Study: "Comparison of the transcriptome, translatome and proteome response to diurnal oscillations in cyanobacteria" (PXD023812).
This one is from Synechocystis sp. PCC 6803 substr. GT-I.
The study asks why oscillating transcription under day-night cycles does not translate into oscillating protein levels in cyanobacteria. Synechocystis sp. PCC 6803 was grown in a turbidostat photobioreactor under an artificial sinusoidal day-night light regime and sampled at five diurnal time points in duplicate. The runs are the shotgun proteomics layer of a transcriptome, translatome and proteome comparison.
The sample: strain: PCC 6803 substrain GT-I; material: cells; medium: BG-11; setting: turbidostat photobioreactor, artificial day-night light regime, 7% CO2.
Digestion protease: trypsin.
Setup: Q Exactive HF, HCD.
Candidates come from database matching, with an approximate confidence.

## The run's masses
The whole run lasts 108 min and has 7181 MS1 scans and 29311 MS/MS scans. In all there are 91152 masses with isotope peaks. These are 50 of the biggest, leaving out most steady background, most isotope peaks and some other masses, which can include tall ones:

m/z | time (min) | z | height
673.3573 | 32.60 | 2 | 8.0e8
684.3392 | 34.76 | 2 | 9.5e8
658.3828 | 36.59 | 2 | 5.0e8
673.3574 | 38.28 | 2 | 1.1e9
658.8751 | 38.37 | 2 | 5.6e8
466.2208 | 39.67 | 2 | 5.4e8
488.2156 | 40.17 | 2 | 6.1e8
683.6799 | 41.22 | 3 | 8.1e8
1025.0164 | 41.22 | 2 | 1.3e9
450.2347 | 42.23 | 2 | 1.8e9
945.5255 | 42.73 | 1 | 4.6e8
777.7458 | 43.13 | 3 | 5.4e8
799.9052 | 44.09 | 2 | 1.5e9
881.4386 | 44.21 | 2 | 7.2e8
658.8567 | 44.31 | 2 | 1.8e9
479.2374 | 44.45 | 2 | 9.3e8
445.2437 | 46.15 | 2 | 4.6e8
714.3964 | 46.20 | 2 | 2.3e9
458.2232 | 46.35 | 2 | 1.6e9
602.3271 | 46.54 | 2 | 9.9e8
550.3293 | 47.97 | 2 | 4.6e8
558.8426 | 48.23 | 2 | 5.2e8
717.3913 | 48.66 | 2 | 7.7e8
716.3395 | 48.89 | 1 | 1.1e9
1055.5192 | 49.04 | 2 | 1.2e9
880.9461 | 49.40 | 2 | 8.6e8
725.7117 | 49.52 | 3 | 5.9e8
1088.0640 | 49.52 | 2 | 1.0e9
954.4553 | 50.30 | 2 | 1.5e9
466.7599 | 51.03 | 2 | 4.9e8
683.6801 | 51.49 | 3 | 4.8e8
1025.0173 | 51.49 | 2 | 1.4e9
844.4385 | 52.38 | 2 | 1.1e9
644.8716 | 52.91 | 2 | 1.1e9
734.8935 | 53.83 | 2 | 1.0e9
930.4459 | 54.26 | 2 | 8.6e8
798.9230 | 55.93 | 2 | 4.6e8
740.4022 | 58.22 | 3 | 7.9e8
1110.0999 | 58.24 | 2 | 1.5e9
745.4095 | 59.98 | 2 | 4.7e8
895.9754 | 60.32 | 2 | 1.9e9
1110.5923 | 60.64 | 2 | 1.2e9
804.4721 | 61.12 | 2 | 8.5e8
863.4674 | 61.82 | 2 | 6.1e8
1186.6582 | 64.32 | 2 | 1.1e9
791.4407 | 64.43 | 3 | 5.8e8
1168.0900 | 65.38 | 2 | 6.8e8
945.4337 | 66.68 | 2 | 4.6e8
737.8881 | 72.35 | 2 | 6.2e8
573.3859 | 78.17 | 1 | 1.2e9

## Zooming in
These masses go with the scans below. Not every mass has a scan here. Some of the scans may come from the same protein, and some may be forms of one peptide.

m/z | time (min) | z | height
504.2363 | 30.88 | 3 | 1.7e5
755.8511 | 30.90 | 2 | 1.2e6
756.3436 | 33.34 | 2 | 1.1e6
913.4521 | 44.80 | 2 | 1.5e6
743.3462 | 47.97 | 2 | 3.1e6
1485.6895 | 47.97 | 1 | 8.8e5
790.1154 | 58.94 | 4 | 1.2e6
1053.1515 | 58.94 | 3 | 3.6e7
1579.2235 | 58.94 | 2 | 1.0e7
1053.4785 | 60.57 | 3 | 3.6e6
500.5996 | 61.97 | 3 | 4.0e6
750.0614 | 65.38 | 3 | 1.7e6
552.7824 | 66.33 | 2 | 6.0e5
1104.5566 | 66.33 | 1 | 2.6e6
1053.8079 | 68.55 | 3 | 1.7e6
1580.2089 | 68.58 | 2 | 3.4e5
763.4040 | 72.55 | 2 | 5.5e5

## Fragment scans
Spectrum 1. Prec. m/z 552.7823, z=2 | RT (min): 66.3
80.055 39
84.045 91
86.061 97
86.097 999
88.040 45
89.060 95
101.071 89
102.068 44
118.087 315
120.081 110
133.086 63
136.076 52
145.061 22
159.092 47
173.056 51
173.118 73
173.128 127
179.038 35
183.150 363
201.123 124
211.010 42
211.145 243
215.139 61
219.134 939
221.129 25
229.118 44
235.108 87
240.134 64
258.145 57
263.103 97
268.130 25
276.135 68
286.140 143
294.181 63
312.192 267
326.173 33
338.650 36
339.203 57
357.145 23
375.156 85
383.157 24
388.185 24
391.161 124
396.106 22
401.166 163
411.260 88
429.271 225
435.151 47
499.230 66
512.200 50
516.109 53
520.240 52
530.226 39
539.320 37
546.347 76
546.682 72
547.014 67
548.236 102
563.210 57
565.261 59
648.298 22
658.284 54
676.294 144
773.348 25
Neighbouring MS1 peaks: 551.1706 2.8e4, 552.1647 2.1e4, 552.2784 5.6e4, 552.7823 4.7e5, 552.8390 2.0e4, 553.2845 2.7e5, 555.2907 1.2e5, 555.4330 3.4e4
Labelled peaks: 84.05 = immonium Q-NH3 | 86.10 = immonium L/I | 88.04 = a1 | 101.07 = immonium Q | 118.09 = y1 | 120.08 = immonium F | 145.06 = a2 | 173.06 = b2 | 183.15 = int. PI-CO | 201.12 = y2-H2O | 211.15 = int. PI | 215.14 = int. IT | 219.13 = y2 | 229.12 = int. ID | 235.11 = int. DF-CO | 258.15 = a3 | 263.10 = int. DF | 268.13 = b3-H2O | 276.14 = int. FQ | 286.14 = b3 | 294.18 = int. PIT-H2O | 312.19 = int. PIT | 339.20 = int. QPI | 383.16 = b4-H2O | 391.16 = int. DFQ | 401.17 = b4 | 411.26 = y4-H2O | 429.27 = y4 | 520.24 = a5 | 530.23 = b5-H2O | 539.32 = y5-H2O | 548.24 = b5 | 648.30 = a6 | 658.28 = b6-H2O | 676.29 = b6 | 773.35 = b7
Interpretation: DGIDFQPITV
Probability: 99%

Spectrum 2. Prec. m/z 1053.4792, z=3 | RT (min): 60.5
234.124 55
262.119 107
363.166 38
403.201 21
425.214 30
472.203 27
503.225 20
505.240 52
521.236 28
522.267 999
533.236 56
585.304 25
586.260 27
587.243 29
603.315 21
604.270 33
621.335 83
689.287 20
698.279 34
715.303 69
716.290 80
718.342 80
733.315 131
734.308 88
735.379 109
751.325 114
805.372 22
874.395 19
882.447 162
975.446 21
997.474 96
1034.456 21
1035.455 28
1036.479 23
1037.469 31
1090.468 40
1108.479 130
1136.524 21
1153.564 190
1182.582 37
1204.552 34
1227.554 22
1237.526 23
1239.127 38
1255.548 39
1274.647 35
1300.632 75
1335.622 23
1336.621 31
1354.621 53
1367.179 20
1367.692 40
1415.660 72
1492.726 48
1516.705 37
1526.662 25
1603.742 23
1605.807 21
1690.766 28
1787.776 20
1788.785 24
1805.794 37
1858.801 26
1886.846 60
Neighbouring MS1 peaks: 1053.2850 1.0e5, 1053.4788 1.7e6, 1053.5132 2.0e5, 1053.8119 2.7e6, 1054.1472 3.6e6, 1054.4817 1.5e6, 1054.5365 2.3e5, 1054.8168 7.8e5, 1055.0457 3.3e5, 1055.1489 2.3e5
Labelled peaks: 234.12 = a2 | 262.12 = b2 | 363.17 = b3 | 403.20 = int. PGFT | 425.21 = y3 | 503.23 = b5-H2O | 505.24 = y4-NH3 | 521.24 = b5 | 522.27 = y4 | 603.32 = int. PGFTSI | 604.27 = b6-H2O | 621.34 = y5 | 733.32 = b7-H2O | 735.38 = y6 | 751.33 = b7 | 882.45 = y7 | 997.47 = y8 | 1034.46 = b10-H2O | 1036.48 = y9-H2O | 1037.47 = y9-NH3 | 1153.56 = y10 | 1204.55 = y22 2+ | 1300.63 = y11 | 1335.62 = b13-H2O | 1336.62 = b13-H2O isotope | 1415.66 = y12 | 1516.71 = y13 | 1603.74 = y14 | 1690.77 = y15 | 1787.78 = y16-H2O | 1788.79 = y16-NH3 | 1805.79 = y16 | 1858.80 = b18
Interpretation: NFTGTTEPGFTSIN(+0.98)SSTDFVGDFNVPSYR
Probability: 98%

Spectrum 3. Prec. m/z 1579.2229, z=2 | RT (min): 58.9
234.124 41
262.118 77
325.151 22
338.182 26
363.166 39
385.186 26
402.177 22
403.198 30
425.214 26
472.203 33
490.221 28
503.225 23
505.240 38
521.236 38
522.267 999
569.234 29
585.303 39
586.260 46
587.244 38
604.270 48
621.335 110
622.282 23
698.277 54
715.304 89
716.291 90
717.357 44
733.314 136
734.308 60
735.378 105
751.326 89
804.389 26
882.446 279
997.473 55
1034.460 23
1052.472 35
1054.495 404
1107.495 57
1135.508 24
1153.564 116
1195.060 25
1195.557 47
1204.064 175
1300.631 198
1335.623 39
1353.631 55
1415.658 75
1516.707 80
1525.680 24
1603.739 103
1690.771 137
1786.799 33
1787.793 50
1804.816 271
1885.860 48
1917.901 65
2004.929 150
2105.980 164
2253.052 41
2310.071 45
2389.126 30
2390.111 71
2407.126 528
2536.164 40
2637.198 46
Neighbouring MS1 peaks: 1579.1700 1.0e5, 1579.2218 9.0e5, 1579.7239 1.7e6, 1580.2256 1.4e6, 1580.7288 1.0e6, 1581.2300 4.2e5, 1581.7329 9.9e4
Relative to scan 2, the neutral mass is about 0.98 Da lighter. Recurring here: scan 2's y7, y8, y10, y11, y12, y13, y14 and y15. Moved by the same mass, divided by the ion's charge: that scan's y16 to 1804.82, y22 2+ to 1204.06.
Labelled peaks: 234.12 = a2 | 262.12 = b2 | 338.18 = y2 | 363.17 = b3 | 402.18 = b4-H2O | 403.20 = int. PGFT | 425.21 = y3 | 503.23 = b5-H2O | 505.24 = y4-NH3 | 521.24 = b5 | 522.27 = y4 | 604.27 = b6-H2O | 621.34 = y5 | 622.28 = b6 | 733.31 = b7-H2O | 735.38 = y6 | 751.33 = b7 | 882.45 = y7 | 997.47 = y8 | 1034.46 = b10-H2O | 1052.47 = b10 | 1054.50 = y9 | 1135.51 = b11-H2O | 1153.56 = y10 | 1195.06 = y22-H2O 2+ | 1195.56 = y22-NH3 2+ | 1204.06 = y22 2+ | 1300.63 = y11 | 1335.62 = b13-H2O | 1353.63 = b13 | 1415.66 = y12 | 1516.71 = y13 | 1603.74 = y14 | 1690.77 = y15 | 1786.80 = y16-H2O | 1787.79 = y16-NH3 | 1804.82 = y16 | 1917.90 = y17 | 2004.93 = y18 | 2105.98 = y19 | 2253.05 = y20 | 2310.07 = y21 | 2389.13 = y22-H2O | 2390.11 = y22-NH3 | 2407.13 = y22 | 2536.16 = y23 | 2637.20 = y24
Interpretation: NFTGTTEPGFTSINSSTDFVGDFNVPSYR
Probability: 99%

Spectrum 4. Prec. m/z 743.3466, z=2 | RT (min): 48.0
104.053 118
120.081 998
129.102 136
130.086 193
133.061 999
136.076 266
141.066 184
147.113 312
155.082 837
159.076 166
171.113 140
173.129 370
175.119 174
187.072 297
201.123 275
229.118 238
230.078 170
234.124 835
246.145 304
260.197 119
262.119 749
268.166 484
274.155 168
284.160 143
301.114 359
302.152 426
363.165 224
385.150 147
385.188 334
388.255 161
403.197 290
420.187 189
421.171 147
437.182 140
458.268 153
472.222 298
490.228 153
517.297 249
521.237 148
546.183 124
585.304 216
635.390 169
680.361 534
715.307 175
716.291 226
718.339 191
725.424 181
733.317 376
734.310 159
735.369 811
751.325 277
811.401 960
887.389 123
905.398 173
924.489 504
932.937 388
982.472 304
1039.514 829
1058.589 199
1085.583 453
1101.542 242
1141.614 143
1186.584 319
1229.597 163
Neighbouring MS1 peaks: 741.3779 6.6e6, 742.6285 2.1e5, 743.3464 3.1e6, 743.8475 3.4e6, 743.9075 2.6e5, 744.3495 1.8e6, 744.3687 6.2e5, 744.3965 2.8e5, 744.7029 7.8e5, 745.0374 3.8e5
Against scan 3, the neutral mass is about 1671.75 Da lighter. The peaks in common include scan 3's b2, b3, b5 and b7. Moved by the same mass: scan 3's y16 to 133.06 (y1 here), y17 to 246.15 (y2 here), y22 to 735.37 (y7 here).
Labelled peaks: 120.08 = immonium F | 133.06 = y1 | 229.12 = y2-NH3 | 234.12 = a2 | 246.15 = y2 | 262.12 = b2 | 302.15 = int. PGF | 363.17 = b3 | 403.20 = int. PGFT | 420.19 = b4 | 490.23 = int. PGFTS | 521.24 = b5 | 718.34 = y7-NH3 | 733.32 = b7-H2O | 735.37 = y7 | 751.33 = b7 | 887.39 = b9-H2O | 905.40 = b9
Interpretation: NFTGTTEPGFTSIN
Probability: 99%

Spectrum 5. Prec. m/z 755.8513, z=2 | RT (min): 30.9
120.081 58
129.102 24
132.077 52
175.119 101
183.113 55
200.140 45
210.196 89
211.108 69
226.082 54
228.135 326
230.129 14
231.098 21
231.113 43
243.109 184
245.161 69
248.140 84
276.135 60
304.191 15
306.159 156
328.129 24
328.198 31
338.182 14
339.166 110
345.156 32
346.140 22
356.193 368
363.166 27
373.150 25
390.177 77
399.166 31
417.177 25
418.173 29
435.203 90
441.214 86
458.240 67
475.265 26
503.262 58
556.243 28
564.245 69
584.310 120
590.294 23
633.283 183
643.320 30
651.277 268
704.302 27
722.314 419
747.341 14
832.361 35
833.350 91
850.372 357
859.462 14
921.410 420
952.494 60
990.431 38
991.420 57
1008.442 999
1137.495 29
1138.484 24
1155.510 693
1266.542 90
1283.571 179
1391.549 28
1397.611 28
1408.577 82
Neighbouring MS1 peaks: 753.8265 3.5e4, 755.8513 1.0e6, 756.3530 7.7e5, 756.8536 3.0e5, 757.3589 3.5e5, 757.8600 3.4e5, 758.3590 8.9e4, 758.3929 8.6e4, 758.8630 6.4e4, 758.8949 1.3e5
Labelled peaks: 120.08 = immonium F | 175.12 = y1 | 200.14 = a2 | 211.11 = b2-NH3 | 228.14 = b2 | 243.11 = int. NQ | 248.14 = int. QF-CO | 276.14 = int. QF | 306.16 = y2 | 328.20 = a3 | 338.18 = b3-H2O | 339.17 = b3-NH3 | 345.16 = int. QFS-H2O | 356.19 = b3 | 363.17 = int. QFS | 390.18 = int. NQF | 417.18 = y7-NH3 2+ | 418.17 = y3-NH3 | 435.20 = y3 | 475.27 = a4 | 503.26 = b4 | 564.25 = y4 | 590.29 = b5 | 633.28 = y11-H2O 2+ | 643.32 = b6-H2O | 651.28 = y5 | 704.30 = y6-H2O | 722.31 = y6 | 747.34 = precursor-NH3 2+ | 832.36 = y7-H2O | 833.35 = y7-NH3 | 850.37 = y7 | 921.41 = y8 | 990.43 = y9-H2O | 991.42 = y9-NH3 | 1008.44 = y9 | 1137.50 = y10-H2O | 1138.48 = y10-NH3 | 1155.51 = y10 | 1266.54 = y11-NH3 | 1283.57 = y11 | 1397.61 = y12
Interpretation: LNQFSAQASEEMR
Probability: 99%

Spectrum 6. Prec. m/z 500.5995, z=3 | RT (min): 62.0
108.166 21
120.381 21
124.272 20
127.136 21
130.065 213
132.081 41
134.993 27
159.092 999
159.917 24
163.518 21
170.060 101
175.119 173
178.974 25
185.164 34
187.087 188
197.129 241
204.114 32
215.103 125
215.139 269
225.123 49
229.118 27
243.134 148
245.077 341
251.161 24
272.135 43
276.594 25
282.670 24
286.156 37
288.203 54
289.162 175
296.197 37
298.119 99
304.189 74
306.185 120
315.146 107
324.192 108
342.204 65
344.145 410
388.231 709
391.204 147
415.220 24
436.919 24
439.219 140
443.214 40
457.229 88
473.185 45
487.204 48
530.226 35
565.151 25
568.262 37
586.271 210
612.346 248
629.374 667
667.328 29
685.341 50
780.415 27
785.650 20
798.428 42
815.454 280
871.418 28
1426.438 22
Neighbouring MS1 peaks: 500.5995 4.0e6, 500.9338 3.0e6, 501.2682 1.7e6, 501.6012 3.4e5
Labelled peaks: 159.09 = immonium W | 175.12 = y1 | 215.10 = int. VD | 215.14 = a2 | 225.12 = b2-H2O | 229.12 = int. EV | 243.13 = b2 | 245.08 = int. DE | 251.16 = y4 2+ | 272.14 = y2-NH3 | 286.16 = int. VW | 289.16 = y2 | 315.15 = int. WQ | 324.19 = b3-H2O | 342.20 = b3 | 344.15 = int. VDE | 388.23 = y3 | 439.22 = b4-H2O | 443.21 = int. VDEV | 457.23 = b4 | 530.23 = int. DEVW | 568.26 = b5-H2O | 586.27 = b5 | 612.35 = y5-NH3 | 629.37 = y5 | 667.33 = b6-H2O | 685.34 = b6 | 798.43 = y6-NH3 | 815.45 = y6 | 871.42 = b7
Interpretation: ELVDEVWQIVNR
Probability: 99%

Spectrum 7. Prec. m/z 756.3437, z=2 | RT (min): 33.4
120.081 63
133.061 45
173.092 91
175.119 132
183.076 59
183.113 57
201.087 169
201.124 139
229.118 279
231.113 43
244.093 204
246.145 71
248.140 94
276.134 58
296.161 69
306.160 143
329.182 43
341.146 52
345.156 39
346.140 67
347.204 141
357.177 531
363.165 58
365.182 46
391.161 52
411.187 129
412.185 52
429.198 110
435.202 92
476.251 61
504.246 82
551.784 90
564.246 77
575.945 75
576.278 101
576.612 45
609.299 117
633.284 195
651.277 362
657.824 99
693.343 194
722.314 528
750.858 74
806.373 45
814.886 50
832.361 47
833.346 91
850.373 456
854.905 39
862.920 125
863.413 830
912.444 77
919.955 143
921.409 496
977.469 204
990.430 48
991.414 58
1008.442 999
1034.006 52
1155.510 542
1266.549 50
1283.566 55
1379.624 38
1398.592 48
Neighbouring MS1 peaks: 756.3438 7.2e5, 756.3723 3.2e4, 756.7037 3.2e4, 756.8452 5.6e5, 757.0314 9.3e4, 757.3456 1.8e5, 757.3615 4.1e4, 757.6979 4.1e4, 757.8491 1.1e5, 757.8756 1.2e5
Relative to scan 5, this peptide measures about 0.98 Da heavier. The peaks in common include scan 5's y4, y5, y6, y7, y8, y9, y10 and y11. Shifted by that mass: scan 5's b2 to 229.12, b3 to 357.18, b4 to 504.25, y12 to 1398.59.
Labelled peaks: 120.08 = immonium F | 175.12 = y1 | 201.12 = a2 | 229.12 = b2 | 244.09 = int. N(+0.98)Q | 248.14 = int. QF-CO | 276.13 = int. QF | 306.16 = y2 | 329.18 = a3 | 345.16 = int. QFS-H2O | 357.18 = b3 | 363.17 = int. QFS | 391.16 = int. N(+0.98)QF | 435.20 = y3 | 476.25 = a4 | 504.25 = b4 | 564.25 = y4 | 633.28 = y11-H2O 2+ | 651.28 = y5 | 722.31 = y6 | 832.36 = y7-H2O | 833.35 = y7-NH3 | 850.37 = y7 | 921.41 = y8 | 990.43 = y9-H2O | 991.41 = y9-NH3 | 1008.44 = y9 | 1155.51 = y10 | 1266.55 = y11-NH3 | 1283.57 = y11 | 1398.59 = y12
Interpretation: LN(+0.98)QFSAQASEEMR
Probability: 98%

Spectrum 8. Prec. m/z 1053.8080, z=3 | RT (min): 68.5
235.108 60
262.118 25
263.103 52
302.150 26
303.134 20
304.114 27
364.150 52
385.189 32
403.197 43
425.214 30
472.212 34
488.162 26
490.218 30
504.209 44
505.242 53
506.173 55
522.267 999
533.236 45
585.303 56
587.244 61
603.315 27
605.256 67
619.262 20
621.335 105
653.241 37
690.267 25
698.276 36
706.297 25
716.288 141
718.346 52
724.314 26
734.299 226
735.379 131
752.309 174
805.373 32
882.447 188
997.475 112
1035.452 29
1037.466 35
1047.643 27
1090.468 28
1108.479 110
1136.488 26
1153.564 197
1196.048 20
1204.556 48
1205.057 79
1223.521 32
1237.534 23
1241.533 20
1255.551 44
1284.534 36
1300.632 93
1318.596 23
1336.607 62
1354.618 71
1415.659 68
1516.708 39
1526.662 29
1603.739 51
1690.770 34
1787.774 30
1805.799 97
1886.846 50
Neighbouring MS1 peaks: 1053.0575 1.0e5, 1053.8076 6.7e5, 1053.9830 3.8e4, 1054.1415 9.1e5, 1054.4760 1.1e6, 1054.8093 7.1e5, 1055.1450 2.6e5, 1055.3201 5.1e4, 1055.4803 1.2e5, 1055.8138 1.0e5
Compared with scan 2, this peptide measures about 0.99 Da heavier. Recurring here: that scan's y10, y11, y12, y13, y14, y15, y16 and y22 2+. Shifted by that mass: scan 2's b2 to 263.10, b3 to 364.15, b7 to 752.31.
Labelled peaks: 235.11 = a2 | 262.12 = int. FN | 263.10 = b2 | 302.15 = int. PGF | 304.11 = int. STD | 364.15 = b3 | 403.20 = int. PGFT | 425.21 = y3 | 504.21 = b5-H2O | 505.24 = y4-NH3 | 522.27 = y4 | 603.32 = int. PGFTSI | 605.26 = b6-H2O | 621.34 = y5 | 718.35 = y6-NH3 | 724.31 = a7 | 734.30 = b7-H2O | 735.38 = y6 | 752.31 = b7 | 882.45 = y7 | 997.48 = y8 | 1035.45 = b10-H2O | 1037.47 = y9-NH3 | 1136.49 = b11-H2O | 1153.56 = y10 | 1196.05 = y22-NH3 2+ | 1204.56 = y22 2+ | 1205.06 = y22 2+ isotope | 1223.52 = b12-H2O | 1241.53 = b12 | 1300.63 = y11 | 1336.61 = b13-H2O | 1354.62 = b13 | 1415.66 = y12 | 1516.71 = y13 | 1603.74 = y14 | 1690.77 = y15 | 1787.77 = y16-H2O | 1805.80 = y16
Interpretation: N(+0.98)FTGTTEPGFTSIN(+0.98)SSTDFVGDFNVPSYR
Probability: 98%

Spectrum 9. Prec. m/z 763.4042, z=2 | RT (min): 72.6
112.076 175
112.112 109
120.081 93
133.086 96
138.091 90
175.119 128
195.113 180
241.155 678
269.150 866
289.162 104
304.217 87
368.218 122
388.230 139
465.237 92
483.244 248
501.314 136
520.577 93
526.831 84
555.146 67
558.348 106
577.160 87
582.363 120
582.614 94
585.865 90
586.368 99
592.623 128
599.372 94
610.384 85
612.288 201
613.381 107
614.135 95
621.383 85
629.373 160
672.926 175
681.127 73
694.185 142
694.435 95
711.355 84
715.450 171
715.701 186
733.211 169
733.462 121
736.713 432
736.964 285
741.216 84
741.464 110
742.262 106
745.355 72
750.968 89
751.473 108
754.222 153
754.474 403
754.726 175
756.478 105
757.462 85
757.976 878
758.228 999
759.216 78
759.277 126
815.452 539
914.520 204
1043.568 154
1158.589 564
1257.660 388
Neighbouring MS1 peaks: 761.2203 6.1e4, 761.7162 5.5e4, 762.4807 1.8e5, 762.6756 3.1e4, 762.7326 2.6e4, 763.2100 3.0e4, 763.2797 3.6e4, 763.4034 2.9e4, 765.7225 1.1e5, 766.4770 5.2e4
Against scan 6, the neutral mass is about 26.02 Da heavier. Shared peaks include that scan's y1, y2, y3, y5 and y6. Shifted by that mass: scan 6's b2 to 269.15, b3 to 368.22, b4 to 483.24, b5 to 612.29, b6 to 711.36.
Labelled peaks: 175.12 = y1 | 241.16 = a2 | 269.15 = b2 | 289.16 = y2 | 368.22 = b3 | 388.23 = y3 | 465.24 = b4-H2O | 483.24 = b4 | 501.31 = y4 | 612.29 = b5 | 629.37 = y5 | 711.36 = b6 | 815.45 = y6 | 914.52 = y7 | 1043.57 = y8 | 1158.59 = y9 | 1257.66 = y10
Interpretation: (+26.02)-ELVDEVWQIVNR
Probability: 90%

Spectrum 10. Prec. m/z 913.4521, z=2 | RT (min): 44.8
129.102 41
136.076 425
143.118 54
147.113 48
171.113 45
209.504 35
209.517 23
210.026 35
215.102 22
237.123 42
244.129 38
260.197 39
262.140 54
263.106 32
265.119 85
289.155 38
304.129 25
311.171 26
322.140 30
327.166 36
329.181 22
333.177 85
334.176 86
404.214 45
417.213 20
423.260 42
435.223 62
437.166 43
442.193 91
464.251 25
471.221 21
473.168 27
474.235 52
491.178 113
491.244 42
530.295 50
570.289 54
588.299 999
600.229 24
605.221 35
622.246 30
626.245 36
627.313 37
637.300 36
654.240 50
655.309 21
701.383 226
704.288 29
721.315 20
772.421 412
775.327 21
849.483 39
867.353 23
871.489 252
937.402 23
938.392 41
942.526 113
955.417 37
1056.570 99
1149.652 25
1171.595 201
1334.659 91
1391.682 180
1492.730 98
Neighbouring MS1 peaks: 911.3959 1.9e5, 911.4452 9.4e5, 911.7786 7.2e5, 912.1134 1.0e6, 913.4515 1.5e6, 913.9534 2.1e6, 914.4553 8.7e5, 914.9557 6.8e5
Labelled peaks: 129.10 = y1-H2O | 136.08 = immonium Y | 143.12 = a2 | 147.11 = y1 | 171.11 = b2 | 237.12 = int. YT-CO | 244.13 = y2-H2O | 262.14 = y2 | 265.12 = int. YT | 304.13 = int. YTG-H2O | 322.14 = int. YTG | 327.17 = int. PSAA | 333.18 = y3 | 334.18 = b3 | 404.21 = y4 | 417.21 = b4-H2O | 435.22 = b4 | 437.17 = int. TGYD | 442.19 = int. PSAAD | 474.24 = b5-H2O | 491.24 = y5 | 570.29 = y6-H2O | 588.30 = y6 | 627.31 = a6 | 637.30 = b6-H2O | 655.31 = b6 | 701.38 = y7 | 772.42 = y8 | 867.35 = b8-NH3 | 871.49 = y9 | 937.40 = b9-H2O | 938.39 = b9-NH3 | 942.53 = y10 | 955.42 = b9 | 1056.57 = y11 | 1171.60 = y12 | 1334.66 = y13 | 1391.68 = y14 | 1492.73 = y15
Interpretation: GLYTGYDNAVALPSAADK
Probability: 99%

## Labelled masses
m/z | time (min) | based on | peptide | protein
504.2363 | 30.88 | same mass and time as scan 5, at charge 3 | LNQFSAQASEEMR | prc
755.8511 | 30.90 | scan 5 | LNQFSAQASEEMR | prc
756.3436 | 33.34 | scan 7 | LN(+0.98)QFSAQASEEMR | prc
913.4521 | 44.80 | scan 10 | GLYTGYDNAVALPSAADK | psbO
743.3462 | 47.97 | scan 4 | NFTGTTEPGFTSIN | psbO
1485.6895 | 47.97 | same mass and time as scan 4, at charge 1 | NFTGTTEPGFTSIN | psbO
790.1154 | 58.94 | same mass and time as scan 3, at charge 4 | NFTGTTEPGFTSINSSTDFVGDFNVPSYR | psbO
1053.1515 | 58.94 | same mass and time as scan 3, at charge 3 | NFTGTTEPGFTSINSSTDFVGDFNVPSYR | psbO
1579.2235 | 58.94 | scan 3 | NFTGTTEPGFTSINSSTDFVGDFNVPSYR | psbO
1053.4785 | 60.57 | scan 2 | NFTGTTEPGFTSIN(+0.98)SSTDFVGDFNVPSYR | psbO
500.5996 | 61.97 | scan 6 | ELVDEVWQIVNR | prc
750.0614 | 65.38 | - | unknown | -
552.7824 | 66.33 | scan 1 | DGIDFQPITV | psbO
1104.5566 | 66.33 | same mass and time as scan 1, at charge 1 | DGIDFQPITV | psbO
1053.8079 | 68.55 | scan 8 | N(+0.98)FTGTTEPGFTSIN(+0.98)SSTDFVGDFNVPSYR | psbO
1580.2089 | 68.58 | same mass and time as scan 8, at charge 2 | N(+0.98)FTGTTEPGFTSIN(+0.98)SSTDFVGDFNVPSYR | psbO
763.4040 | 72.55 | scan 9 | (+26.02)-ELVDEVWQIVNR | prc

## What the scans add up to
- Scans 1, 2, 3, 4, 8 and 10: 4 peptides of Photosystem II extrinsic protein O (psbO, P10549). These scans cover residues 128-137, 153-181 and 192-209 of its 274 residues.
- Scans 5, 6, 7 and 9: 2 peptides of Carboxyl-terminal-processing protease (prc, P73458). These scans cover residues 42-53 and 226-238 of its 423 residues.